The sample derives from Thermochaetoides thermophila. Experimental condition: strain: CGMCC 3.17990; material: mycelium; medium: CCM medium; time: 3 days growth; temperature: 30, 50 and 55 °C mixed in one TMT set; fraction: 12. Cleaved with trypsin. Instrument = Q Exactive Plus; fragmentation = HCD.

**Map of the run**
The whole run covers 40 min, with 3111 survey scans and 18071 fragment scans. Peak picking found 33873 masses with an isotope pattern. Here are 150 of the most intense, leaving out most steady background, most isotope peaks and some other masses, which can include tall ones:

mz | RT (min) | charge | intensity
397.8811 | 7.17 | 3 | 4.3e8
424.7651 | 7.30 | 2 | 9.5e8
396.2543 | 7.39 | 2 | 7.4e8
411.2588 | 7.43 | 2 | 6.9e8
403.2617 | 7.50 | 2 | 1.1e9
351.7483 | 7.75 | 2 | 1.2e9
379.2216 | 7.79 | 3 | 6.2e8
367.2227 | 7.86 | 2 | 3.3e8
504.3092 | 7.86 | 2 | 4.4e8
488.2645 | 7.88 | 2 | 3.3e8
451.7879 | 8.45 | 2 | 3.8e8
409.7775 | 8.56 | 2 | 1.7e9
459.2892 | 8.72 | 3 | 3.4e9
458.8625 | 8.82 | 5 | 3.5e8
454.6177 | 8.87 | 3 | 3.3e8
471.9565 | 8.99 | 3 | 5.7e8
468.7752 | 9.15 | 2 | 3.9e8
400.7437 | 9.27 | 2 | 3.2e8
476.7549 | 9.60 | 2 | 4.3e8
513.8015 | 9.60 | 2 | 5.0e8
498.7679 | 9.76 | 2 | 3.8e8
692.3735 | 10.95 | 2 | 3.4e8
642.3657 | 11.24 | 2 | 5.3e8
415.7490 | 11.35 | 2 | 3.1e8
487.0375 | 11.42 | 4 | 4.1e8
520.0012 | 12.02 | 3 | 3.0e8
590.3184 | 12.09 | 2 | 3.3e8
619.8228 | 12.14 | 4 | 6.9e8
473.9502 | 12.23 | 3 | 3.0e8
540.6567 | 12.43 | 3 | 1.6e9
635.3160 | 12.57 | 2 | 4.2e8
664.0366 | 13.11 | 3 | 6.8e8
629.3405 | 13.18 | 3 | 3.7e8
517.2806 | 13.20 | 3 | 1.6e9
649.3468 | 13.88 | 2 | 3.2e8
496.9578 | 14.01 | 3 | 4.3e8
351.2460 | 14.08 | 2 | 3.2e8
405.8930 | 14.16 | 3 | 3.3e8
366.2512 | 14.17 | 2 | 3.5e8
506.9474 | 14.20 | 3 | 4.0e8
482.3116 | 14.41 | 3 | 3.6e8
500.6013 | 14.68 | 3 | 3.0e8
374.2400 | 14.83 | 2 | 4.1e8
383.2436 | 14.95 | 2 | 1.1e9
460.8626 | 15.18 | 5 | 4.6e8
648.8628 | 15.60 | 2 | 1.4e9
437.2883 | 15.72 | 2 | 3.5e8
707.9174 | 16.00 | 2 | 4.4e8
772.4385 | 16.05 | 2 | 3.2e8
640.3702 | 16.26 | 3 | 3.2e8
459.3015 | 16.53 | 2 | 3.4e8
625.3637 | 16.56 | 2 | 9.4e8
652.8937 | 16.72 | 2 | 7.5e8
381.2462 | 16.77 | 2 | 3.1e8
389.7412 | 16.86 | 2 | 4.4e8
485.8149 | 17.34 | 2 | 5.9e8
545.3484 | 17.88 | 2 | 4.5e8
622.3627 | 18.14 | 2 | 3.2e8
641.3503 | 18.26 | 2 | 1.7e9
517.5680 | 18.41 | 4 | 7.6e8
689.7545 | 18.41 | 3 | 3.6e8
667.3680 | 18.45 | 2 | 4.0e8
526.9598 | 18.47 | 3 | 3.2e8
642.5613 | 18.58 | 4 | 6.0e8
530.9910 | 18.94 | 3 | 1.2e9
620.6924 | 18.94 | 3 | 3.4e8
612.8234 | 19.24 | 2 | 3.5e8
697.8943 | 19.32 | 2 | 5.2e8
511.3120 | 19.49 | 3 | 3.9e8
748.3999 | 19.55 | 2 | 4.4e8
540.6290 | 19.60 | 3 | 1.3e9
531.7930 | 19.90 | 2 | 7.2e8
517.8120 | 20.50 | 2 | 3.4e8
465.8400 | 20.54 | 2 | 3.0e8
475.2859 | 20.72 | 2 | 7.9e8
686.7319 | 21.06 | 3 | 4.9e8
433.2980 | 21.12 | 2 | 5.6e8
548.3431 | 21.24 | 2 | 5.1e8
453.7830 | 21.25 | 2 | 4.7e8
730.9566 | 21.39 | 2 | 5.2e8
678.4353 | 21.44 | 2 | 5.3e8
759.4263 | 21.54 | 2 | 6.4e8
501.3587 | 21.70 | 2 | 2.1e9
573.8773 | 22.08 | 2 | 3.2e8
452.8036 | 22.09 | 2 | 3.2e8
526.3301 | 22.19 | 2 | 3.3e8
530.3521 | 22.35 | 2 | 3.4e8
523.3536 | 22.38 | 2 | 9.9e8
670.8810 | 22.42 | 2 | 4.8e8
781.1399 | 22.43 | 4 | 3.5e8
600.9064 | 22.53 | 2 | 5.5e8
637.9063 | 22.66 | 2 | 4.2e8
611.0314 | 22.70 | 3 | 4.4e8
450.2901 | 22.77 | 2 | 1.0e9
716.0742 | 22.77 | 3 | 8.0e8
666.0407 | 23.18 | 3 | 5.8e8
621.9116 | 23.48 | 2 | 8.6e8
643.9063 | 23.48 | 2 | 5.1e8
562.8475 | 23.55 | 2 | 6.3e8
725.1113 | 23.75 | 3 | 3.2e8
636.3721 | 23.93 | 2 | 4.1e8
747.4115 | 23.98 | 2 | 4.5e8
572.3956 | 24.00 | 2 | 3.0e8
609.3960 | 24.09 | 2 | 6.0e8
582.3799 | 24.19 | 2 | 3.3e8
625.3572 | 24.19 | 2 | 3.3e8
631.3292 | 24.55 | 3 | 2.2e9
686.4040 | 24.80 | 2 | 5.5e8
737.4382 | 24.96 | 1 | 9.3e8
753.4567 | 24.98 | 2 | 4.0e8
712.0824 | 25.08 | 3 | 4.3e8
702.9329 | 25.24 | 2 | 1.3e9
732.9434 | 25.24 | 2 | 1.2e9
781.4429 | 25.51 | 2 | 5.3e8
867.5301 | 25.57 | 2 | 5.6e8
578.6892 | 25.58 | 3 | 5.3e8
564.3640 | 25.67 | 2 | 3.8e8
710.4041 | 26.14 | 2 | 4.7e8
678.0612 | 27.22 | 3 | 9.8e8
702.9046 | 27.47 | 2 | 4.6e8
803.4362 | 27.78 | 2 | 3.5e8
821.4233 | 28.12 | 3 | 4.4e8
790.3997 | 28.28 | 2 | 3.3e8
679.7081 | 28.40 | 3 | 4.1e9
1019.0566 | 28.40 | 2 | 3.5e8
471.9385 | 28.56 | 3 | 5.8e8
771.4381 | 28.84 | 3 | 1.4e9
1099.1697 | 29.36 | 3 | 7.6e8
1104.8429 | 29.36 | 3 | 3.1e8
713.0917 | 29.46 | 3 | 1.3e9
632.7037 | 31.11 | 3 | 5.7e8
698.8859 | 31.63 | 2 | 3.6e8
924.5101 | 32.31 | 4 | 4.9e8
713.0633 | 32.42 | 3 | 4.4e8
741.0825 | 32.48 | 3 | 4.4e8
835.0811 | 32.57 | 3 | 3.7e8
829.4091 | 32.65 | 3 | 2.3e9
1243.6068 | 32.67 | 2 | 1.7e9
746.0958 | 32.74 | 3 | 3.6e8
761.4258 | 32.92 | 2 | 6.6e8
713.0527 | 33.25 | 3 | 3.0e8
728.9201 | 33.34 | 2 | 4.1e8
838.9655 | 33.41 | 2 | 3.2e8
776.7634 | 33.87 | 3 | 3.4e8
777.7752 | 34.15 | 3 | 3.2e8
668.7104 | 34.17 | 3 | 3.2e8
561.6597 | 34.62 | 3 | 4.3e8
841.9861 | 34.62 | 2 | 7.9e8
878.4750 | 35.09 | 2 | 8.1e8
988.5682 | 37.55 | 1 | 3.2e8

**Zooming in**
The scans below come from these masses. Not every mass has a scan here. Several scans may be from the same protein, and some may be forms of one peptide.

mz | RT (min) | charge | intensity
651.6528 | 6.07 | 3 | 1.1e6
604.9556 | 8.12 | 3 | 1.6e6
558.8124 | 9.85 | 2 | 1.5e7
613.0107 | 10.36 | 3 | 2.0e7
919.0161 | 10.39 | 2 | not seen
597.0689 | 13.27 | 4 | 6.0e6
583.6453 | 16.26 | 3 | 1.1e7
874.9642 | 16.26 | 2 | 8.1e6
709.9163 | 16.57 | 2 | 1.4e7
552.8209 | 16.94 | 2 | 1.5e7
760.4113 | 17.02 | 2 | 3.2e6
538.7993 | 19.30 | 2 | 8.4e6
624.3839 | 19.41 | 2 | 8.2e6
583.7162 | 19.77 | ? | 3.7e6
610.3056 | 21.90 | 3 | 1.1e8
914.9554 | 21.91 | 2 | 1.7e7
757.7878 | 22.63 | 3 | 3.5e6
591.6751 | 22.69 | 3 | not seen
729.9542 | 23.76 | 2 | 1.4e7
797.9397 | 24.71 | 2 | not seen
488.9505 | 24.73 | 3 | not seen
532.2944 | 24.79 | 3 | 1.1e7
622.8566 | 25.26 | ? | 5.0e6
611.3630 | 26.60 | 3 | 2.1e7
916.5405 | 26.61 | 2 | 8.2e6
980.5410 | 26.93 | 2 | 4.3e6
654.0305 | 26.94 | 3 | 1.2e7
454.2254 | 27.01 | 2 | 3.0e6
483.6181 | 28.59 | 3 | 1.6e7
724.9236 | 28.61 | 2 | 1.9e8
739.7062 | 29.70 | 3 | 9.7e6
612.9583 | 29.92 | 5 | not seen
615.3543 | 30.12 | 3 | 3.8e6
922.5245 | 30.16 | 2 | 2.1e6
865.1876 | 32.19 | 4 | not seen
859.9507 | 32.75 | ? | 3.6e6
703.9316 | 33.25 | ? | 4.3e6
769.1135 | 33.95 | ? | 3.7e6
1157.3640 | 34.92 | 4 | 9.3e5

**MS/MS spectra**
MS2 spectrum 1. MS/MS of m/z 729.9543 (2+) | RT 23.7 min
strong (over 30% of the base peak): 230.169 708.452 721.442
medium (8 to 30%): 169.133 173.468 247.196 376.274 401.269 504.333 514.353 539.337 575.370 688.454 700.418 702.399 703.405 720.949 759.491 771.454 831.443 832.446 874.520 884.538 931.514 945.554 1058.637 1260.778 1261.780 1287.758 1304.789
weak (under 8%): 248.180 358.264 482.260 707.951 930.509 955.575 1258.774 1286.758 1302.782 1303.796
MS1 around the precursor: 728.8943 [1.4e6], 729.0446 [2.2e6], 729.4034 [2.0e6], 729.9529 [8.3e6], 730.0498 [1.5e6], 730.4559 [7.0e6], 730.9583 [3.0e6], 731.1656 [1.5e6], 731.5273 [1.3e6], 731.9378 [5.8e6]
First choice: [TMT6plex]-SLRNALQAK[TMT6plex] (prob. 0.50); [TMT6plex]-SLRNALAQK[TMT6plex] (prob. 0.10)
The peaks leave doubt about the order of one residue pair.
Protein: fumarate hydratase (CTHT_0012530, G0S168, Chaetomium thermophilum), if the peptide is right
What each peak is (best match): {"whole tag": 230.169, "y1-H2O+": 358.264, "y1+": 376.274, "y3+": 575.370, "y4+": 688.454, "p-H2O++": 720.949, "p-NH3++": 721.442, "y5+": 759.491}

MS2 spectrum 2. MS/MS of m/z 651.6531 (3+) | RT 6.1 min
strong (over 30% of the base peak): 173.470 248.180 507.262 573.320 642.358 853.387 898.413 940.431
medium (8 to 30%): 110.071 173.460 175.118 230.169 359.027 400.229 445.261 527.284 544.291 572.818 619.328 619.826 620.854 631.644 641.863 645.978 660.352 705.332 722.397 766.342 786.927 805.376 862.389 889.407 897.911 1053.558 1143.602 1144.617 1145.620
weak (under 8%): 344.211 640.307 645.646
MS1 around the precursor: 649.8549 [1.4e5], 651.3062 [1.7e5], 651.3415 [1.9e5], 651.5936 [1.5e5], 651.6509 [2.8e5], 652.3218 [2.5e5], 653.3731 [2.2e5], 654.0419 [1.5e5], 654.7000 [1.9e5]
First choice: not identified

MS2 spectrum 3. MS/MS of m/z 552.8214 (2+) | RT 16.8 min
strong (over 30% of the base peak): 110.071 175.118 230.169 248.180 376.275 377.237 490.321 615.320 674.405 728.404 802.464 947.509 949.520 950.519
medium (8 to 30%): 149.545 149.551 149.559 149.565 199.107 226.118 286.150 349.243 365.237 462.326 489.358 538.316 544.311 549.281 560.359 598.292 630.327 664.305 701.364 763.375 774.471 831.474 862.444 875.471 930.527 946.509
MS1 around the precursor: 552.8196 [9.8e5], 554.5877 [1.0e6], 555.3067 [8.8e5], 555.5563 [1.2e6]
First choice: [TMT6plex]-FLPSQQR (prob. 0.98)
Protein: Glutamate 5-kinase-like protein (CTHT_0022420, G0S436, Chaetomium thermophilum)
What each peak is: {"y1+": 175.118, "whole tag": 230.169, "y2-NH3+": 286.150, "a1+": 349.243, "b1+": 377.237, "a2+": 462.326, "b2+": 490.321, "p-NH3++": 544.311, "y5-NH3+": 598.292, "y5+": 615.320, "b4+": 674.405, "y6+": 728.404, "a5+": 774.471, "b5+": 802.464, "b6+": 930.527}

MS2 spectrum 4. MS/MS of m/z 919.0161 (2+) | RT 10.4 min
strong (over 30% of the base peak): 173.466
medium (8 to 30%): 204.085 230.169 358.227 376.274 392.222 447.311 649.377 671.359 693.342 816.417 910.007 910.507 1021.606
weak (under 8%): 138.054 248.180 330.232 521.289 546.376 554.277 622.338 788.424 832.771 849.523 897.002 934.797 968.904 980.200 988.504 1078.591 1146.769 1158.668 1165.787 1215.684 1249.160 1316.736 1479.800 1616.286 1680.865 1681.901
First choice: [TMT6plex]-QYTGHTATTTVAK[TMT6plex] (prob. 0.99)
Protein: Putative actin cortical patch component protein (CTHT_0046070, G0S9J1, Chaetomium thermophilum)
What each peak is: {"whole tag": 230.169, "a1+": 330.232, "b1+": 358.227, "y1+": 376.274, "y2+": 447.311, "b2+": 521.289, "y3+": 546.376, "b3+": 622.338, "a5+": 788.424, "b5+": 816.417, "y6+": 849.523, "p-H2O++": 910.007, "p-NH3++": 910.507, "b7+": 988.504, "y8+": 1021.606, "y9+": 1158.668, "y10+": 1215.684, "y11+": 1316.736, "y12+": 1479.800}

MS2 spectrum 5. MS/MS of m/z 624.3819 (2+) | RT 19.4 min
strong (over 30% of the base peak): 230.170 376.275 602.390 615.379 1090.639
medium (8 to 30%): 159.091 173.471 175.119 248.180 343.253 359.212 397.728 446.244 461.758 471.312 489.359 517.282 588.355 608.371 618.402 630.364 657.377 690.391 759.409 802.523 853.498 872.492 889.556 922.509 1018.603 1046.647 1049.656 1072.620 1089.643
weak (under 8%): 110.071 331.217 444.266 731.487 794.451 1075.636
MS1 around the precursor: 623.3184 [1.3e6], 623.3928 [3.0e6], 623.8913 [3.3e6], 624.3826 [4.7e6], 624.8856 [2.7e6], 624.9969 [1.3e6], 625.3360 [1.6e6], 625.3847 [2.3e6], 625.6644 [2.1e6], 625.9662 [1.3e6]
First choice: [TMT6plex]-ESALELK[TMT6plex] (prob. 0.99)
Protein: fumarate hydratase (CTHT_0012530, G0S168, Chaetomium thermophilum)
What each peak is: {"whole tag": 230.170, "a1+": 331.217, "b1+": 359.212, "y1+": 376.275, "b2+": 446.244, "y2+": 489.359, "b3+": 517.282, "p-H2O++": 615.379, "y3+": 618.402, "b4+": 630.364, "y4+": 731.487, "b5+": 759.409, "y5+": 802.523, "b6+": 872.492, "y6+": 889.556}

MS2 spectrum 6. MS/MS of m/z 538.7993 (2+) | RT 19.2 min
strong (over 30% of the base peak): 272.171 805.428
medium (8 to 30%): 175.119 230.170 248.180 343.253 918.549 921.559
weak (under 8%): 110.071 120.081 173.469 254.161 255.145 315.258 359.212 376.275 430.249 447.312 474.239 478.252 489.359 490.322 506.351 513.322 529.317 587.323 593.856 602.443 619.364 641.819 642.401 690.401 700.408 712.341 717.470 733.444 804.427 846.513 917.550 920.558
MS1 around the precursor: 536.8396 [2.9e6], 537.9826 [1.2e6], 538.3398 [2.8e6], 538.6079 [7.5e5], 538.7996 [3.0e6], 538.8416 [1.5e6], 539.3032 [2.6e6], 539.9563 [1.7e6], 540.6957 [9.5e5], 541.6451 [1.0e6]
First choice: [TMT6plex]-IFEADPR (prob. 0.85)
Protein: Transcription factor BYE1 (CTHT_0064100, G0SEK8, Chaetomium thermophilum)
What each peak is: {"immonium F": 120.081, "y1+": 175.119, "whole tag": 230.170, "y2-H2O+": 254.161, "y2-NH3+": 255.145, "y2+": 272.171, "a1+": 315.258, "b1+": 343.253, "b2+": 490.322, "b3+": 619.364, "b4+": 690.401, "b5+": 805.428}

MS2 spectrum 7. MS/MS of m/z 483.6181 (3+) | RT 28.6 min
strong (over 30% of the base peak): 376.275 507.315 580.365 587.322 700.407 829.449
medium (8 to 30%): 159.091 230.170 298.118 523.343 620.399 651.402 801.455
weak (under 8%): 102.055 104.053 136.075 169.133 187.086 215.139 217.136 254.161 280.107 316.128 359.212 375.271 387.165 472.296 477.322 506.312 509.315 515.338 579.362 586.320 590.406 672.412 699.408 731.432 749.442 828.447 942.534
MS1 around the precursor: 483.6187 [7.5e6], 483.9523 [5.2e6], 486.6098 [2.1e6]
First choice: [TMT6plex]-ELDIELMK[TMT6plex] (prob. 0.99)
Protein: Septin-type G domain-containing protein (CTHT_0011000, G0S0R8, Chaetomium thermophilum)
What each peak is: {"immonium E": 102.055, "immonium M": 104.053, "whole tag": 230.170, "y2++": 254.161, "b1+": 359.212, "y1+": 376.275, "b2+": 472.296, "y2+": 507.315, "b3+": 587.322, "y3+": 620.399, "a4+": 672.412, "b4+": 700.407, "y4-H2O+": 731.432, "y4+": 749.442, "a5+": 801.455, "b5+": 829.449, "b6+": 942.534}

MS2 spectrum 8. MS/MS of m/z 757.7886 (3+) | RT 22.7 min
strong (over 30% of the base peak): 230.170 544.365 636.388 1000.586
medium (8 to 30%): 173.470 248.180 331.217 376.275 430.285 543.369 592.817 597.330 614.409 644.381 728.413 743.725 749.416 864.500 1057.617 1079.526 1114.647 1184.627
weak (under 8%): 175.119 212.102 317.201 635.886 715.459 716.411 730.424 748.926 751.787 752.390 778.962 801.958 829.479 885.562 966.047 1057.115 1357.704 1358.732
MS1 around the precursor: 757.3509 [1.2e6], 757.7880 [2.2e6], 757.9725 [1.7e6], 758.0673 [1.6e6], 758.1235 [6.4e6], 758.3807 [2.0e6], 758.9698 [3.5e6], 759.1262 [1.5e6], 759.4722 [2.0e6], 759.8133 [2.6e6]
First choice: [TMT6plex]-SLLATGLDPTK[TMT6plex]GDPAK[TMT6plex] (prob. 0.99)
Protein: Putative cell wall protein (CTHT_0072510, G0SFX7, Chaetomium thermophilum)
What each peak is: {"whole tag": 230.170, "b1+": 317.201, "y1+": 376.275, "b2+": 430.285, "b3+": 543.369, "y3+": 544.365, "b4+": 614.409, "y8++": 636.388, "b5+": 715.459, "y5+": 716.411, "PTK[TMT6plex]GD internal": 728.413, "p-H2O+++": 751.787, "y11++": 778.962, "y12++": 829.479, "b13++": 864.500, "b7+": 885.562, "b8+": 1000.586}

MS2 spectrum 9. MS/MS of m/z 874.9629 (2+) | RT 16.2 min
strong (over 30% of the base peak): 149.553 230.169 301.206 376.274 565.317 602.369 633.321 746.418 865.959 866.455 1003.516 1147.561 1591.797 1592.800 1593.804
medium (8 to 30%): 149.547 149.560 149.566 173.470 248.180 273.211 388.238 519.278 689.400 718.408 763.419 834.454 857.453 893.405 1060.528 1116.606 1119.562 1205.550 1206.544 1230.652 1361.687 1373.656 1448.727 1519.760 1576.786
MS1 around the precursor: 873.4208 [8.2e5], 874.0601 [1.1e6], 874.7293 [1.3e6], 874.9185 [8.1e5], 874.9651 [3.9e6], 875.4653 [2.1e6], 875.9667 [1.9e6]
First choice: [TMT6plex]-ASMNLEQGSPEK[TMT6plex] (prob. 0.99)
Protein: Mitochondrial import receptor subunit-like protein (CTHT_0062880, G0SE88, Chaetomium thermophilum)
What each peak is: {"whole tag": 230.169, "a1+": 273.211, "b1+": 301.206, "y1+": 376.274, "b2+": 388.238, "b3+": 519.278, "y3+": 602.369, "b4+": 633.321, "y4+": 689.400, "p-H2O++": 865.959, "p-NH3++": 866.455, "b7+": 1003.516, "b8+": 1060.528, "y8+": 1116.606, "a9+": 1119.562, "b9+": 1147.561, "y9+": 1230.652, "y10+": 1361.687, "b11+": 1373.656, "y11+": 1448.727}

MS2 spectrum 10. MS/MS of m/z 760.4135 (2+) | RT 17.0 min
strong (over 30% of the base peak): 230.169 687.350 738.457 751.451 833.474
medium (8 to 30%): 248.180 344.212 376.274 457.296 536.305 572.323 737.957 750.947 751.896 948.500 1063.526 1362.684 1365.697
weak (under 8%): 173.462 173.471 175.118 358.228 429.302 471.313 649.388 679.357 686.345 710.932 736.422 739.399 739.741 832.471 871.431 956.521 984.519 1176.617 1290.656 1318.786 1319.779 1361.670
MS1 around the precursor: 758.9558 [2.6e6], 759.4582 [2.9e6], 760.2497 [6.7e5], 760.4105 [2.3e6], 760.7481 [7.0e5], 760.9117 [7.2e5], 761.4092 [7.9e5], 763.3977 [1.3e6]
First choice: [TMT6plex]-NIDDPSIC[Carbamidomethyl]K[TMT6plex] (prob. 0.99)
Protein: Putative actin cortical patch component protein (CTHT_0046070, G0S9J1, Chaetomium thermophilum)
What each peak is: {"whole tag": 230.169, "b1+": 344.212, "y1+": 376.274, "a2+": 429.302, "b2+": 457.296, "y2+": 536.305, "b3+": 572.323, "y3+": 649.388, "b4+": 687.350, "y4+": 736.422, "p-NH3++": 751.896, "y5+": 833.474, "b6+": 871.431, "y6+": 948.500, "a7+": 956.521, "b7+": 984.519, "y7+": 1063.526, "y8+": 1176.617}

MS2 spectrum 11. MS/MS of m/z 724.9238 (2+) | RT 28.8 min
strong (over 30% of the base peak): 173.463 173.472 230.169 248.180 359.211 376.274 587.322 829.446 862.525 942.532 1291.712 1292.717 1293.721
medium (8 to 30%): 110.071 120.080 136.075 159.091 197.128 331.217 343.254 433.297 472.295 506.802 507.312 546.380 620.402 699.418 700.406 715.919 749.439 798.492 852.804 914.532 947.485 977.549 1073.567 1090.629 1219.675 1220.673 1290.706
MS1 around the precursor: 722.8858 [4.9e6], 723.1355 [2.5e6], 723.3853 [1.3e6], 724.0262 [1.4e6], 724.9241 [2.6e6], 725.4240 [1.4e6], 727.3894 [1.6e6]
The same neutral mass as scan 7, at another charge and at about the same time. The peaks in common include that scan's b3+, b4+, b5+, b6+, y1+, y2+, y3+ and y4+.
First choice: [TMT6plex]-ELDIELMK[TMT6plex] (prob. 0.99)
Protein: Septin-type G domain-containing protein (CTHT_0011000, G0S0R8, Chaetomium thermophilum)
What each peak is: {"whole tag": 230.169, "a1+": 331.217, "b1+": 359.211, "y1+": 376.274, "b2+": 472.295, "y2+": 507.312, "b3+": 587.322, "y3+": 620.402, "b4+": 700.406, "p-H2O++": 715.919, "y4+": 749.439, "b5+": 829.446, "y5+": 862.525, "a6+": 914.532, "b6+": 942.532, "y6+": 977.549, "b7+": 1073.567, "y7+": 1090.629}

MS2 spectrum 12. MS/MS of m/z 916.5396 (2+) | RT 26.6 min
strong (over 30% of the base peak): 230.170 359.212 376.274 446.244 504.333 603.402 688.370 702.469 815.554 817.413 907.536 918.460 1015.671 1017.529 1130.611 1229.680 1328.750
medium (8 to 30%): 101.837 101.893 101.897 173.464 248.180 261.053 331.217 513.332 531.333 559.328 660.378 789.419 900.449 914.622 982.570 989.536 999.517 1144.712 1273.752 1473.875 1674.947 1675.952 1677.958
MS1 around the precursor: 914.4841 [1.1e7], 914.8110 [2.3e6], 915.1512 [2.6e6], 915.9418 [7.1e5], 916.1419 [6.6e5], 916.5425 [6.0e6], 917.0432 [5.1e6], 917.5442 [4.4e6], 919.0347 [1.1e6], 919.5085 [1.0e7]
First choice: [TMT6plex]-ESLEETVLVVQK[TMT6plex] (prob. 0.99)
Protein: IMP-specific 5'-nucleotidase 1 (CTHT_0011740, G0S0Z1, Chaetomium thermophilum)
What each peak is: {"whole tag": 230.170, "a1+": 331.217, "b1+": 359.212, "y1+": 376.274, "b2+": 446.244, "y2+": 504.333, "a3+": 531.333, "b3+": 559.328, "y3+": 603.402, "a4+": 660.378, "b4+": 688.370, "y4+": 702.469, "a5+": 789.419, "y5+": 815.554, "b5+": 817.413, "b6-H2O+": 900.449, "p-H2O++": 907.536, "y6+": 914.622, "b6+": 918.460, "a7+": 989.536, "b7-H2O+": 999.517, "y7+": 1015.671, "b7+": 1017.529, "b8+": 1130.611, "y8+": 1144.712, "b9+": 1229.680, "y9+": 1273.752, "b10+": 1328.750, "y11+": 1473.875}

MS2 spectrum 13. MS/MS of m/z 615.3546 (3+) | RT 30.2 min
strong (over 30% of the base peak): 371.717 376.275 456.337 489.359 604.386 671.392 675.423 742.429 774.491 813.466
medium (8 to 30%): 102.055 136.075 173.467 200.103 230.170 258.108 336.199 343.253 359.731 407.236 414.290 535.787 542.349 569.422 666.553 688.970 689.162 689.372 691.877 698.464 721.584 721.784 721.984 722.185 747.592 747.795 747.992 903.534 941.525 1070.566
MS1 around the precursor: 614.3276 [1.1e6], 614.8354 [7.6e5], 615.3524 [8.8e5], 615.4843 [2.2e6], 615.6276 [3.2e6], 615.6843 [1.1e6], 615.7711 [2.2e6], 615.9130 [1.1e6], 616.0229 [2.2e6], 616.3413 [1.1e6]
First choice: [TMT6plex]-AIQQ[Deamidated]AAQEVADLK[TMT6plex] (prob. 0.95)
Protein: fumarate hydratase (CTHT_0012530, G0S168, Chaetomium thermophilum)
What each peak is: {"immonium E": 102.055, "AQ internal": 200.103, "whole tag": 230.170, "QQ[Deamidated] internal": 258.108, "y1+": 376.275, "b2+": 414.290, "y2+": 489.359, "b3+": 542.349, "y3+": 604.386, "b4+": 671.392, "y4+": 675.423, "b5+": 742.429, "y5+": 774.491, "b6+": 813.466, "y6+": 903.534, "b7+": 941.525, "b8+": 1070.566}

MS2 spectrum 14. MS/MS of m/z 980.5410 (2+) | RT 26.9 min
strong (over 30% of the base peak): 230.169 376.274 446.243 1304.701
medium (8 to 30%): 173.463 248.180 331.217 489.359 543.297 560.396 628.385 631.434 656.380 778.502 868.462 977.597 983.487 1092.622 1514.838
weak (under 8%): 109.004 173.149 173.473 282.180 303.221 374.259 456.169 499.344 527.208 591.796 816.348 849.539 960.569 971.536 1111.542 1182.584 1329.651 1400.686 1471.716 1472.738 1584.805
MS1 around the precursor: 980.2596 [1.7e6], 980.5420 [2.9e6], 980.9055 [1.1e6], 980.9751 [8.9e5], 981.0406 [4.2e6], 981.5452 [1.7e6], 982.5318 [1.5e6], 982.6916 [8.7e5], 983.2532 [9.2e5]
First choice: [TMT6plex]-TDPLPDDQAFAAIK[TMT6plex] (prob. 0.99)
Protein: NADP-dependent oxidoreductase domain-containing protein (CTHT_0067010, G0SGN7, Chaetomium thermophilum)
What each peak is: {"whole tag": 230.169, "a1+": 303.221, "b1+": 331.217, "y1+": 376.274, "b2+": 446.243, "PDDQ internal": 456.169, "y2+": 489.359, "PDDQA internal": 527.208, "b3+": 543.297, "y3+": 560.396, "a4+": 628.385, "y4+": 631.434, "b4+": 656.380, "y5+": 778.502, "y6+": 849.539, "b6+": 868.462, "y7-NH3+": 960.569, "p-H2O++": 971.536, "y7+": 977.597, "b7+": 983.487, "y8+": 1092.622, "b8+": 1111.542, "b9+": 1182.584, "y10+": 1304.701, "b10+": 1329.651, "b11+": 1400.686, "b12+": 1471.716, "y12+": 1514.838, "b13+": 1584.805}

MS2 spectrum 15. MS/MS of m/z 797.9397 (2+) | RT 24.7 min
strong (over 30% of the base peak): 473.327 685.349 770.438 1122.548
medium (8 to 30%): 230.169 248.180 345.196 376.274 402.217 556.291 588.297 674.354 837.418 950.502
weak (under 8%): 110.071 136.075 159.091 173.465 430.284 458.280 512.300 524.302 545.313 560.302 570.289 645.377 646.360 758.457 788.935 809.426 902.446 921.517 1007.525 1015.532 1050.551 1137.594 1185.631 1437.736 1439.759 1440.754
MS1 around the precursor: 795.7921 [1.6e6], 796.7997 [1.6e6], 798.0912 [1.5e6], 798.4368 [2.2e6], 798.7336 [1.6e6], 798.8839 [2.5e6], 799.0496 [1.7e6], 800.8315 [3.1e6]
First choice: [TMT6plex]-DISEYLGDPK[TMT6plex] (prob. 0.99)
Protein: Putative cell wall protein (CTHT_0072510, G0SFX7, Chaetomium thermophilum)
What each peak is: {"immonium Y": 136.075, "whole tag": 230.169, "b1+": 345.196, "y1+": 376.274, "a2+": 430.284, "b2+": 458.280, "y2+": 473.327, "b3+": 545.313, "y8-H2O++": 560.302, "y4+": 645.377, "a4+": 646.360, "b4+": 674.354, "y5+": 758.457, "p-H2O++": 788.935, "a5+": 809.426, "b5+": 837.418, "y6+": 921.517, "b6+": 950.502, "b7+": 1007.525, "b8+": 1122.548, "y8+": 1137.594}

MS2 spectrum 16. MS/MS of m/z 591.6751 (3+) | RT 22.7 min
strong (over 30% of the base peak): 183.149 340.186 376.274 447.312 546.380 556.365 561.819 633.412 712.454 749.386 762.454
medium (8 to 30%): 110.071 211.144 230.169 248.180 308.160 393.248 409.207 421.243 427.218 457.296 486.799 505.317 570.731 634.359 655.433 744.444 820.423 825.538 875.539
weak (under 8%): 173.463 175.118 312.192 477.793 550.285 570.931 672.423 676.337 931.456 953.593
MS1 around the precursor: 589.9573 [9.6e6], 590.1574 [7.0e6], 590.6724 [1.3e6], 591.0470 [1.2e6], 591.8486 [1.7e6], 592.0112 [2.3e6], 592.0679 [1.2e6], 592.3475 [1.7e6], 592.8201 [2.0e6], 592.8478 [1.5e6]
First choice: [TMT6plex]-NLVVGLQAN[Deamidated]EEK[TMT6plex] (prob. 0.99)
Protein: fumarate hydratase (CTHT_0012530, G0S168, Chaetomium thermophilum)
What each peak is: {"whole tag": 230.169, "y1+": 376.274, "b2+": 457.296, "y2+": 505.317, "b3+": 556.365, "y3+": 634.359, "b4+": 655.433, "b5+": 712.454, "y4+": 749.386, "y5+": 820.423, "b6+": 825.538, "y6-NH3+": 931.456, "b7+": 953.593}

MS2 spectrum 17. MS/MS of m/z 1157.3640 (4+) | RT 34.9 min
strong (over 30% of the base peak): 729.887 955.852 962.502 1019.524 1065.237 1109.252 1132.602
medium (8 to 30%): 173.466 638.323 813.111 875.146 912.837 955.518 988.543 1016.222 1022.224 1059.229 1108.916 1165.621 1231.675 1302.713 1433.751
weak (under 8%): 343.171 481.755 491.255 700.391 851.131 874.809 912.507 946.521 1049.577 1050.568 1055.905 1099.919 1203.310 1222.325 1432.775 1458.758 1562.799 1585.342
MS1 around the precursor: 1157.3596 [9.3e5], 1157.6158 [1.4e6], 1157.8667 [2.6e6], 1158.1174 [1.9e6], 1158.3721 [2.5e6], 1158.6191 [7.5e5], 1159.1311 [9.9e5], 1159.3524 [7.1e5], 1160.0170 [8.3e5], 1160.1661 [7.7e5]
First choice: [Acetyl]-SGRPTLLRPPPEDPNK[TMT6plex]APIENALEVTEMAVLGPNIFTNTR (prob. 0.90)
Protein: Acyl-CoA thioesterase-like protein (CTHT_0014910, G0S1V0, Chaetomium thermophilum)
What each peak is: {"b3+": 343.171, "y8++": 481.755, "y4+": 491.255, "y5+": 638.323, "b13++": 729.887, "b20+++": 813.111, "b21+++": 851.131, "b22+++": 874.809, "b22+++ isotope": 875.146, "b23+++": 912.507, "b23+++ isotope": 912.837, "b24+++": 955.518, "b24+++ isotope": 955.852, "y8+": 962.502, "b25+++": 988.543, "y9+": 1019.524, "b26+++": 1022.224, "b17++": 1049.577, "b27+++": 1065.237, "b28+++": 1108.916, "b28+++ isotope": 1109.252, "y10+": 1132.602, "b30+++": 1165.621, "b31+++": 1203.310, "b32+++": 1222.325, "y11+": 1231.675, "y12+": 1302.713, "b24++": 1432.775, "y13+": 1433.751, "b13+": 1458.758, "y14+": 1562.799}

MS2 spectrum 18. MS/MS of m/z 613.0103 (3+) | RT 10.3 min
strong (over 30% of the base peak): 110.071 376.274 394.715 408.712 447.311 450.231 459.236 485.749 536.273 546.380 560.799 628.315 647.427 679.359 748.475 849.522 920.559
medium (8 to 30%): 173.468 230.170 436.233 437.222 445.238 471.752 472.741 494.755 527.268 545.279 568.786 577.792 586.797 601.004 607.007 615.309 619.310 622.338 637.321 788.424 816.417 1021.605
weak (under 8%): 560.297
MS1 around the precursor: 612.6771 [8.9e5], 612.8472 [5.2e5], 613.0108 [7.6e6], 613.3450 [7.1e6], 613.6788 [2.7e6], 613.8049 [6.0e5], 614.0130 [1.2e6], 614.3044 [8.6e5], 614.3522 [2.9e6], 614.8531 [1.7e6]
Same neutral mass as scan 4, in a different charge state and at about the same time. The peaks in common include that scan's b3+, b5+, y1+, y2+, y3+, y6+ and y8+.
First choice: [TMT6plex]-QYTGHTATTTVAK[TMT6plex] (prob. 0.98)
Protein: Putative actin cortical patch component protein (CTHT_0046070, G0S9J1, Chaetomium thermophilum)
What each peak is: {"immonium H": 110.071, "whole tag": 230.170, "y1+": 376.274, "b5++": 408.712, "y2+": 447.311, "b6-H2O++": 450.231, "b6++": 459.236, "b7-H2O++": 485.749, "b7++": 494.755, "b8-H2O++": 536.273, "b8++": 545.279, "y3+": 546.380, "b9-H2O++": 586.797, "p-H2O+++": 607.007, "b3+": 622.338, "b10-H2O++": 637.321, "y4+": 647.427, "b4+": 679.359, "y5+": 748.475, "a5+": 788.424, "b5+": 816.417, "y6+": 849.522, "y7+": 920.559, "y8+": 1021.605}

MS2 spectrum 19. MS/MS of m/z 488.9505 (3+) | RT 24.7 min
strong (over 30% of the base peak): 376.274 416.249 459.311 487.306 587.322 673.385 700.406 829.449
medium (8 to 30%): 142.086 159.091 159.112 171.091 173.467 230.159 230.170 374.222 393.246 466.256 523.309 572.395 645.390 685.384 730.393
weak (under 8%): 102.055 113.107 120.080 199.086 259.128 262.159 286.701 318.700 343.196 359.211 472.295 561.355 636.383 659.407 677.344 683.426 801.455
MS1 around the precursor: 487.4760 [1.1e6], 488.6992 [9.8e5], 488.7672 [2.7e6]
Against scan 11, this peptide measures about 16.00 Da heavier. Shared peaks include that scan's b1+, b2+, b3+, b4+, b5+ and y1+. Moved by the same mass: that scan's y2+ to 523.309.
First choice: [TMT6plex]-ELDIELM[Oxidation]K[TMT6plex] (prob. 0.99)
Protein: Septin-type G domain-containing protein (CTHT_0011000, G0S0R8, Chaetomium thermophilum)
What each peak is: {"immonium E": 102.055, "y2-CH4SO++": 230.159, "whole tag": 230.170, "y2++": 262.159, "y3-CH4SO++": 286.701, "y3++": 318.700, "b1+": 359.211, "y1+": 376.274, "y2-CH4SO+": 459.311, "b2+": 472.295, "y2+": 523.309, "y3-CH4SO+": 572.395, "b3+": 587.322, "b4+": 700.406, "a5+": 801.455, "b5+": 829.449}

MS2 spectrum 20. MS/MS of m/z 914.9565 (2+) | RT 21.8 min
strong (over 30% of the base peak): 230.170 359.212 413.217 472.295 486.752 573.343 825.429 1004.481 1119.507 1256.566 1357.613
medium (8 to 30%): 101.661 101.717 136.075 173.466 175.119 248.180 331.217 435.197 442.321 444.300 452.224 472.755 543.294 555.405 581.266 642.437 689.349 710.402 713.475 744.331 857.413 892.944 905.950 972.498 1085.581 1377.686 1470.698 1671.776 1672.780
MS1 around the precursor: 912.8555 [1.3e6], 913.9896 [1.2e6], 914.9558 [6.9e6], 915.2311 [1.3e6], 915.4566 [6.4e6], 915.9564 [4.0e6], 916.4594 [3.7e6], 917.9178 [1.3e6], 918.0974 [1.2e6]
First choice: [TMT6plex]-EITHDFLYENYR (prob. 0.99)
Protein: Septin-type G domain-containing protein (CTHT_0011000, G0S0R8, Chaetomium thermophilum)
What each peak is: {"immonium Y": 136.075, "y1+": 175.119, "whole tag": 230.170, "a1+": 331.217, "b1+": 359.212, "y3-NH3+": 435.197, "a2+": 444.300, "y3+": 452.224, "b2+": 472.295, "b6++": 486.752, "b7++": 543.294, "b3+": 573.343, "y4+": 581.266, "b9++": 689.349, "b4+": 710.402, "y5+": 744.331, "b5+": 825.429, "y6+": 857.413, "p-H2O++": 905.950, "b6+": 972.498, "y7+": 1004.481, "b7+": 1085.581, "y8+": 1119.507, "y9+": 1256.566, "y10+": 1357.613, "b9+": 1377.686, "y11+": 1470.698}

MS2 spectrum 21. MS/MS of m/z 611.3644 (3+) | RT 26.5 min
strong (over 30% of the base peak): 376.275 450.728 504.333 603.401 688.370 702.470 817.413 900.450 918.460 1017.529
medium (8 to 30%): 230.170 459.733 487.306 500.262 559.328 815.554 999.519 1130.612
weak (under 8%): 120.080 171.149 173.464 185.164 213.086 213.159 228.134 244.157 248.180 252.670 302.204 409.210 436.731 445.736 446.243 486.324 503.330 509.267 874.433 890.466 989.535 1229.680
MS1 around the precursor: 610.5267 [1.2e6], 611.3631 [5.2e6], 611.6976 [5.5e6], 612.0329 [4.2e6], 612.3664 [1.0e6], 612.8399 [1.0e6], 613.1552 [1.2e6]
The same neutral mass as scan 12, in a different charge state and at about the same time. The peaks in common include that scan's b7+, b8+, b9+, y1+, y2+, y3+, y4+ and y5+.
First choice: [TMT6plex]-ESLEETVLVVQK[TMT6plex] (prob. 0.99)
Protein: IMP-specific 5'-nucleotidase 1 (CTHT_0011740, G0S0Z1, Chaetomium thermophilum)
What each peak is: {"VL-CO internal": 185.164, "VL internal": 213.159, "VQ internal": 228.134, "whole tag": 230.170, "y2-NH3++": 244.157, "y2++": 252.670, "y3++": 302.204, "y1+": 376.275, "b2+": 446.243, "y2-H2O+": 486.324, "y2-NH3+": 487.306, "y2+": 504.333, "b3+": 559.328, "y3+": 603.401, "b4+": 688.370, "y4+": 702.470, "y5+": 815.554, "b5+": 817.413, "a6+": 890.466, "b6-H2O+": 900.450, "b6+": 918.460, "a7+": 989.535, "b7-H2O+": 999.519, "b7+": 1017.529, "b8+": 1130.612, "b9+": 1229.680}

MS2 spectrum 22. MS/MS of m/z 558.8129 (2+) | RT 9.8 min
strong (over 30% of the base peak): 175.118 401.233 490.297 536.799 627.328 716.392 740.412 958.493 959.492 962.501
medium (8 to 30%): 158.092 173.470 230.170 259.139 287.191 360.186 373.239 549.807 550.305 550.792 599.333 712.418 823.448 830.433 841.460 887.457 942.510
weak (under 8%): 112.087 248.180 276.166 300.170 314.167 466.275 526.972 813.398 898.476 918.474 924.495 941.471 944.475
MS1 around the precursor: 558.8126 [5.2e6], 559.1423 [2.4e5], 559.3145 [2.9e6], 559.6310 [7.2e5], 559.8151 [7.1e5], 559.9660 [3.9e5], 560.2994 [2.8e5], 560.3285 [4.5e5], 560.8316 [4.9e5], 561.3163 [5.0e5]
First choice: [TMT6plex]-GNPELTTR (prob. 0.99)
Protein: Transcription factor BYE1 (CTHT_0064100, G0SEK8, Chaetomium thermophilum)
What each peak is: {"immonium R-NH3": 112.087, "y1-NH3+": 158.092, "y1+": 175.118, "whole tag": 230.170, "y2-NH3+": 259.139, "y2+": 276.166, "b1+": 287.191, "y3-NH3+": 360.186, "a2+": 373.239, "b2+": 401.233, "y4+": 490.297, "p-H2O++": 549.807, "p-H2O++ isotope": 550.305, "a4+": 599.333, "b4+": 627.328, "a5+": 712.418, "y6+": 716.392, "b5+": 740.412, "b6-H2O+": 823.448, "y7+": 830.433, "b6+": 841.460, "b7-H2O+": 924.495, "b7+": 942.510}

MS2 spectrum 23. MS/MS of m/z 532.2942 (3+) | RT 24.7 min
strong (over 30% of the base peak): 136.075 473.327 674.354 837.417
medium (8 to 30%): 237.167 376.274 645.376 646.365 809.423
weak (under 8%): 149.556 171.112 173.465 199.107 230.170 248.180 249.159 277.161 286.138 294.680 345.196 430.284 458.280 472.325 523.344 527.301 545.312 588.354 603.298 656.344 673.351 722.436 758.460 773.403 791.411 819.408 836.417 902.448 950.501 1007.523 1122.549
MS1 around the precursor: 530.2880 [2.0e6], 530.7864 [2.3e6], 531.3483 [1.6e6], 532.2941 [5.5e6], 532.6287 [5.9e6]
The same neutral mass as scan 15, in a different charge state and at about the same time. Recurring here: that scan's b5+, b6+, b7+, b8+, y1+, y2+, y4+ and y5+.
First choice: [TMT6plex]-DISEYLGDPK[TMT6plex] (prob. 0.99)
Protein: Putative cell wall protein (CTHT_0072510, G0SFX7, Chaetomium thermophilum)
What each peak is: {"immonium Y": 136.075, "LG internal": 171.112, "whole tag": 230.170, "y2++": 237.167, "LGD internal": 286.138, "y3++": 294.680, "b1+": 345.196, "y1+": 376.274, "a2+": 430.284, "b2+": 458.280, "y2+": 473.327, "b3-H2O+": 527.301, "b3+": 545.312, "y3+": 588.354, "y4+": 645.376, "b4-H2O+": 656.344, "b4+": 674.354, "y5+": 758.460, "a5+": 809.423, "b5-H2O+": 819.408, "b5+": 837.417, "b6+": 950.501, "b7+": 1007.523, "b8+": 1122.549}

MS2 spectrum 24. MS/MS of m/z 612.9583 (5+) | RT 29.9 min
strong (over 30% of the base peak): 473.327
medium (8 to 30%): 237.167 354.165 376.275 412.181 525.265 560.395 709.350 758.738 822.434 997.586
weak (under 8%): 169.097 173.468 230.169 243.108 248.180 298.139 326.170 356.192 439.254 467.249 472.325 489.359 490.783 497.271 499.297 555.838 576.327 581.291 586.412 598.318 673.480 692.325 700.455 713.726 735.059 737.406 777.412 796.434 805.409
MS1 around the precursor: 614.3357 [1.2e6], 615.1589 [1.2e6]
First choice: no confident match

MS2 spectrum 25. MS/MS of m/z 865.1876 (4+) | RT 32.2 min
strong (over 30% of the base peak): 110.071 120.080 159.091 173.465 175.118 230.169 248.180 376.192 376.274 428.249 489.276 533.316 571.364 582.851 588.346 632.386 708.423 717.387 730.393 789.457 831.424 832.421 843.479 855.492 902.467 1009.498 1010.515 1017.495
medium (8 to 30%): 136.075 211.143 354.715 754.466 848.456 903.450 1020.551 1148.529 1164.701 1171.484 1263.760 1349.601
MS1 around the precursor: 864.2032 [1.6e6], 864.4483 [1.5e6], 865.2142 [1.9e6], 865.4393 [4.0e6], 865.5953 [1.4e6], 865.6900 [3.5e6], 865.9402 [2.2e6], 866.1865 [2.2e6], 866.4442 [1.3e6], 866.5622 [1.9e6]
First choice: [TMT6plex]-LIDHFPLVVWQTGSGTQSNMNAN[Deamidated]EVISNR (prob. 0.55); [TMT6plex]-LIDHFPLVVWQTGSGTQSNMN[Deamidated]ANEVISNR (prob. 0.40)
Same sequence; the site is what is uncertain.
Protein: fumarate hydratase (CTHT_0012530, G0S168, Chaetomium thermophilum)
What each peak is (best match): {"immonium H": 110.071, "immonium F": 120.080, "immonium W": 159.091, "y1+": 175.118, "PL internal": 211.143, "whole tag": 230.169, "b4++": 354.715, "y3+": 376.192, "b5++": 428.249, "y4+": 489.276, "b7++": 533.316, "b3+": 571.364, "b8++": 582.851, "y5+": 588.346, "b9++": 632.386, "b4+": 708.423, "y6+": 717.387, "b11++": 789.457, "y7+": 832.421, "b5+": 855.492, "y8+": 903.450, "y9+": 1017.495, "y10+": 1148.529, "b8+": 1164.701, "b9+": 1263.760, "y12+": 1349.601}

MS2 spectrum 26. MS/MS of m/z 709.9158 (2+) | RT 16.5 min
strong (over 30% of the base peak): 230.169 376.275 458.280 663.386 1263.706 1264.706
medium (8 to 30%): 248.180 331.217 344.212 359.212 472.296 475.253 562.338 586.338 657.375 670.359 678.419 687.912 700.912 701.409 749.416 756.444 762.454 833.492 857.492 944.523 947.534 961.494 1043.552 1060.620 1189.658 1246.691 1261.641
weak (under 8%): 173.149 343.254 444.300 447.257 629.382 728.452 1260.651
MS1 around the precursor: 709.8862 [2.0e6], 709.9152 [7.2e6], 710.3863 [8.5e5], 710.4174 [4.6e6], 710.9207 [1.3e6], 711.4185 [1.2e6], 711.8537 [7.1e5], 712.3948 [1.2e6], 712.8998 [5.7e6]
First choice: [TMT6plex]-ELNAVTGEK[TMT6plex] (prob. 0.99)
Protein: Monooxygenase-like protein (CTHT_0026860, G0S6U0, Chaetomium thermophilum)
What each peak is: {"whole tag": 230.169, "a1+": 331.217, "b1+": 359.212, "y1+": 376.275, "a2+": 444.300, "b2+": 472.296, "y3+": 562.338, "b3+": 586.338, "a4+": 629.382, "b4+": 657.375, "y4+": 663.386, "p-H2O++": 700.912, "p-H2O++ isotope": 701.409, "a5+": 728.452, "b5+": 756.444, "y5+": 762.454, "y6+": 833.492, "b6+": 857.492, "y7+": 947.534, "b8+": 1043.552, "y8+": 1060.620}

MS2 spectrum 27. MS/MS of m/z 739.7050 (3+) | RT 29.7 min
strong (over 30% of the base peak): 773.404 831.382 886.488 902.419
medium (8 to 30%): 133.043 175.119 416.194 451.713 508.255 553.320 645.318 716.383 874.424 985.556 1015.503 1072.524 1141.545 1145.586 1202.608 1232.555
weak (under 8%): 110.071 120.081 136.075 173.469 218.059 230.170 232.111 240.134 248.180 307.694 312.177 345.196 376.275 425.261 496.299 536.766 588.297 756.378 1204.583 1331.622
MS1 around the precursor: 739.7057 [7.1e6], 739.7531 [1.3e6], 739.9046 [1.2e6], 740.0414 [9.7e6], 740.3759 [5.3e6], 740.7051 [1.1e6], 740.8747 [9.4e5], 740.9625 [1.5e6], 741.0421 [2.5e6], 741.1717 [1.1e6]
First choice: [TMT6plex]-DWGGEGALGC[Carbamidomethyl]VLGYGALHR (prob. 0.99)
Protein: PDZ GRASP-type domain-containing protein (CTHT_0067440, G0SGT0, Chaetomium thermophilum)
What each peak is: {"immonium H": 110.071, "immonium C(cam)": 133.043, "immonium Y": 136.075, "y1+": 175.119, "GC[Carbamidomethyl] internal": 218.059, "whole tag": 230.170, "y2+": 312.177, "b1+": 345.196, "y3+": 425.261, "y4+": 496.299, "y5+": 553.320, "b3+": 588.297, "b4+": 645.318, "y6+": 716.383, "y7-NH3+": 756.378, "y7+": 773.404, "b6+": 831.382, "a7+": 874.424, "y8+": 886.488, "b7+": 902.419, "y9+": 985.556, "b8+": 1015.503, "b9+": 1072.524, "y10+": 1145.586, "y11+": 1202.608, "b10+": 1232.555, "b11+": 1331.622}

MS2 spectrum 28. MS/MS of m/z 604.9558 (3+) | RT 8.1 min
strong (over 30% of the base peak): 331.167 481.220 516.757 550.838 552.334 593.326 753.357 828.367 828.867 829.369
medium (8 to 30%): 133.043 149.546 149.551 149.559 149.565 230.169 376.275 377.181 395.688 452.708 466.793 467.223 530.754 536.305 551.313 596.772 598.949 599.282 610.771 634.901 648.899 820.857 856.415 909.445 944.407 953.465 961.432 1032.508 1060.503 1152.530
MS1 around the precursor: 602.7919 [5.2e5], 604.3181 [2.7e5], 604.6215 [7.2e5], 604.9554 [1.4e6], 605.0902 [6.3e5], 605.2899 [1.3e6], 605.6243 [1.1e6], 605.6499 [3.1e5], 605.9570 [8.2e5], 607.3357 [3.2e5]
First choice: [TMT6plex]-RC[Carbamidomethyl]DENGVC[Carbamidomethyl]GC[Carbamidomethyl]K[TMT6plex] (prob. 0.99)
Protein: Ser/thr protein phosphatase family-like protein (CTHT_0008110, G0RZY9, Chaetomium thermophilum)
What each peak is: {"immonium C(cam)": 133.043, "whole tag": 230.169, "b3++": 331.167, "y1+": 376.275, "y4++": 377.181, "b4++": 395.688, "b5++": 452.708, "b6++": 481.220, "b7++": 530.754, "y2+": 536.305, "y3+": 593.326, "p-H2O+++": 598.949, "p-NH3+++": 599.282, "b8++": 610.771, "y4+": 753.357, "y6+": 909.445, "b6-NH3+": 944.407, "b6+": 961.432, "a7+": 1032.508, "b7+": 1060.503, "y8+": 1152.530}

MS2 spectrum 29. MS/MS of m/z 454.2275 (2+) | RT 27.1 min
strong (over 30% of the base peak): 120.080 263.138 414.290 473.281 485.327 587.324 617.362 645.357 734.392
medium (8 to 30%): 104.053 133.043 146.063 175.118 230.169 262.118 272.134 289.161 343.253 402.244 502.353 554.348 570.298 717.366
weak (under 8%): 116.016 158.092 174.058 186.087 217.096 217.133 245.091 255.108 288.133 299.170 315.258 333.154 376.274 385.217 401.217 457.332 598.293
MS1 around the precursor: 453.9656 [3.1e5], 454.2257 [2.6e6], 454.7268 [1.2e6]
First choice: [Acetyl]-MFNALNR (prob. 0.99)
Protein: PDZ GRASP-type domain-containing protein (CTHT_0067440, G0SGT0, Chaetomium thermophilum)
What each peak is: {"immonium M": 104.053, "immonium F": 120.080, "a1+": 146.063, "y1-NH3+": 158.092, "b1+": 174.058, "y1+": 175.118, "NA internal": 186.087, "FN internal": 262.118, "y2-NH3+": 272.134, "y2+": 289.161, "NAL internal": 299.170, "FNA internal": 333.154, "y3-NH3+": 385.217, "y3+": 402.244, "y4+": 473.281, "y5-NH3+": 570.298, "y5+": 587.324, "y6-NH3+": 717.366, "y6+": 734.392}

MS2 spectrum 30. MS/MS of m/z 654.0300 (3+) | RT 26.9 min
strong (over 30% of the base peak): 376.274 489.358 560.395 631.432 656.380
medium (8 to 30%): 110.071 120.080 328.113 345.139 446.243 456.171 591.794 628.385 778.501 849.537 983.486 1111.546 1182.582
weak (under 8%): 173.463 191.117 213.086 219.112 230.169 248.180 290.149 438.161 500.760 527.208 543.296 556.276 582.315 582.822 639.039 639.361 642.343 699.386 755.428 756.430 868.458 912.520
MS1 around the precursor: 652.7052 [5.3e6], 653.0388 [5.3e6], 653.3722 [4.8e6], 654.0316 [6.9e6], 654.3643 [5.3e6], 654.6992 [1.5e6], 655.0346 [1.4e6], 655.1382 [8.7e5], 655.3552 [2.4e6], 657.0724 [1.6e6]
The same neutral mass as scan 14, in a different charge state and at about the same time. Recurring here: that scan's b8+, b9+, y1+, y2+, y3+, y4+, y5+ and y6+.
First choice: [TMT6plex]-TDPLPDDQAFAAIK[TMT6plex] (prob. 0.99)
Protein: NADP-dependent oxidoreductase domain-containing protein (CTHT_0067010, G0SGN7, Chaetomium thermophilum)
What each peak is: {"immonium F": 120.080, "AF-CO internal": 191.117, "DP internal": 213.086, "AF internal": 219.112, "whole tag": 230.169, "AFA internal": 290.149, "PDD internal": 328.113, "y1+": 376.274, "b2+": 446.243, "PDDQ internal": 456.171, "y2+": 489.358, "PDDQA internal": 527.208, "b3+": 543.296, "y3+": 560.395, "a4+": 628.385, "y4+": 631.432, "b4+": 656.380, "y5+": 778.501, "y6+": 849.537, "b6+": 868.458, "b7+": 983.486, "b8+": 1111.546, "b9+": 1182.582}

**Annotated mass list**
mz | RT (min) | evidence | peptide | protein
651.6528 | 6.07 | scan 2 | unassigned | -
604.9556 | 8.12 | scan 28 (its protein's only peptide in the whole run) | [TMT6plex]-RC[Carbamidomethyl]DENGVC[Carbamidomethyl]GC[Carbamidomethyl]K[TMT6plex] | Ser/thr protein phosphatase family-like protein (G0RZY9) (rests on one peptide)
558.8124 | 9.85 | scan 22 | [TMT6plex]-GNPELTTR | Transcription factor BYE1 (G0SEK8)
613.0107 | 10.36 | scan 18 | [TMT6plex]-QYTGHTATTTVAK[TMT6plex] | Putative actin cortical patch component protein (G0S9J1)
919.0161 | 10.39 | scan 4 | [TMT6plex]-QYTGHTATTTVAK[TMT6plex] | Putative actin cortical patch component protein (G0S9J1)
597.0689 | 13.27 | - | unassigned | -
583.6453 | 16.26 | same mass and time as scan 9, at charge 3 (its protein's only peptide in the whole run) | [TMT6plex]-ASMNLEQGSPEK[TMT6plex] | Mitochondrial import receptor subunit-like protein (G0SE88) (rests on one peptide)
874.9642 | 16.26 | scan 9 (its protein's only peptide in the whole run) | [TMT6plex]-ASMNLEQGSPEK[TMT6plex] | Mitochondrial import receptor subunit-like protein (G0SE88) (rests on one peptide)
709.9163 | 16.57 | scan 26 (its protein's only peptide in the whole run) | [TMT6plex]-ELNAVTGEK[TMT6plex] | Monooxygenase-like protein (G0S6U0) (rests on one peptide)
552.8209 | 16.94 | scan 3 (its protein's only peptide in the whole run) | [TMT6plex]-FLPSQQR | Glutamate 5-kinase-like protein (G0S436) (rests on one peptide)
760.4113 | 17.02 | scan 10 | [TMT6plex]-NIDDPSIC[Carbamidomethyl]K[TMT6plex] | Putative actin cortical patch component protein (G0S9J1)
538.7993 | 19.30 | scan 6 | [TMT6plex]-IFEADPR | Transcription factor BYE1 (G0SEK8)
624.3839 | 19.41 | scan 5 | [TMT6plex]-ESALELK[TMT6plex] | fumarate hydratase (G0S168)
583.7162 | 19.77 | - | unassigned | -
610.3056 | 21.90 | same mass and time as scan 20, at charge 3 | [TMT6plex]-EITHDFLYENYR | Septin-type G domain-containing protein (G0S0R8)
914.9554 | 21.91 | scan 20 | [TMT6plex]-EITHDFLYENYR | Septin-type G domain-containing protein (G0S0R8)
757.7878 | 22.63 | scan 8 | [TMT6plex]-SLLATGLDPTK[TMT6plex]GDPAK[TMT6plex] | Putative cell wall protein (G0SFX7)
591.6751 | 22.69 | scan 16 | [TMT6plex]-NLVVGLQAN[Deamidated]EEK[TMT6plex] | fumarate hydratase (G0S168)
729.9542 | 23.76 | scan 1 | [TMT6plex]-SLRNALQAK[TMT6plex] (uncertain) | fumarate hydratase (G0S168), if the peptide is right
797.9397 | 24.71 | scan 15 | [TMT6plex]-DISEYLGDPK[TMT6plex] | Putative cell wall protein (G0SFX7)
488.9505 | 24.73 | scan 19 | [TMT6plex]-ELDIELM[Oxidation]K[TMT6plex] | Septin-type G domain-containing protein (G0S0R8)
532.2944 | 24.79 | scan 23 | [TMT6plex]-DISEYLGDPK[TMT6plex] | Putative cell wall protein (G0SFX7)
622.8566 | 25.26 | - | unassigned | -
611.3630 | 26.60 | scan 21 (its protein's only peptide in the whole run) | [TMT6plex]-ESLEETVLVVQK[TMT6plex] | IMP-specific 5'-nucleotidase 1 (G0S0Z1) (rests on one peptide)
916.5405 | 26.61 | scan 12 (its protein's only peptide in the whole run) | [TMT6plex]-ESLEETVLVVQK[TMT6plex] | IMP-specific 5'-nucleotidase 1 (G0S0Z1) (rests on one peptide)
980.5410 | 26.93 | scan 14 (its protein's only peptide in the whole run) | [TMT6plex]-TDPLPDDQAFAAIK[TMT6plex] | NADP-dependent oxidoreductase domain-containing protein (G0SGN7) (rests on one peptide)
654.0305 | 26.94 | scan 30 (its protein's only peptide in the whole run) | [TMT6plex]-TDPLPDDQAFAAIK[TMT6plex] | NADP-dependent oxidoreductase domain-containing protein (G0SGN7) (rests on one peptide)
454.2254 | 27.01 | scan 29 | [Acetyl]-MFNALNR | PDZ GRASP-type domain-containing protein (G0SGT0)
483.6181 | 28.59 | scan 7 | [TMT6plex]-ELDIELMK[TMT6plex] | Septin-type G domain-containing protein (G0S0R8)
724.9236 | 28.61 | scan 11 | [TMT6plex]-ELDIELMK[TMT6plex] | Septin-type G domain-containing protein (G0S0R8)
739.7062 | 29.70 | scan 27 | [TMT6plex]-DWGGEGALGC[Carbamidomethyl]VLGYGALHR | PDZ GRASP-type domain-containing protein (G0SGT0)
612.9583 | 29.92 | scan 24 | unassigned | -
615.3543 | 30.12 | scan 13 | [TMT6plex]-AIQQ[Deamidated]AAQEVADLK[TMT6plex] | fumarate hydratase (G0S168)
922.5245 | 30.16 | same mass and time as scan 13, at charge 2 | [TMT6plex]-AIQQ[Deamidated]AAQEVADLK[TMT6plex] | fumarate hydratase (G0S168)
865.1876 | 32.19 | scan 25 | [TMT6plex]-LIDHFPLVVWQTGSGTQSNMNAN[Deamidated]EVISNR (site uncertain) | fumarate hydratase (G0S168)
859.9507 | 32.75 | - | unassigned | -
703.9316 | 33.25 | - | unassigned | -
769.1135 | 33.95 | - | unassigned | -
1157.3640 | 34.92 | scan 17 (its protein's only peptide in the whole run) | [Acetyl]-SGRPTLLRPPPEDPNK[TMT6plex]APIENALEVTEMAVLGPNIFTNTR | Acyl-CoA thioesterase-like protein (G0S1V0) (rests on one peptide)

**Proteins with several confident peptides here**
- Scans 4, 10 and 18: 2 peptides of Putative actin cortical patch component protein (CTHT_0046070, G0S9J1, Chaetomium thermophilum). These scans cover residues 44-65 of its 613 residues.
- Scans 5, 13, 16 and 25: 4 peptides of fumarate hydratase (CTHT_0012530, G0S168, Chaetomium thermophilum). These scans cover residues 147-188, 463-474 and 514-520 of its 544 residues. Scan 1 may belong here too.
- Scans 6 and 22: 2 peptides of Transcription factor BYE1 (CTHT_0064100, G0SEK8, Chaetomium thermophilum). These scans cover residues 381-388 and 858-864 of its 1079 residues.
- Scans 7, 11, 19 and 20: 2 peptides of Septin-type G domain-containing protein (CTHT_0011000, G0S0R8, Chaetomium thermophilum). These scans cover residues 148-155 and 276-287 of its 397 residues.
- Scans 8, 15 and 23: 2 peptides of Putative cell wall protein (CTHT_0072510, G0SFX7, Chaetomium thermophilum). These scans cover residues 86-95 and 334-349 of its 445 residues.
- Scans 27 and 29: 2 peptides of PDZ GRASP-type domain-containing protein (CTHT_0067440, G0SGT0, Chaetomium thermophilum). These scans cover residues 1-7 and 189-207 of its 357 residues.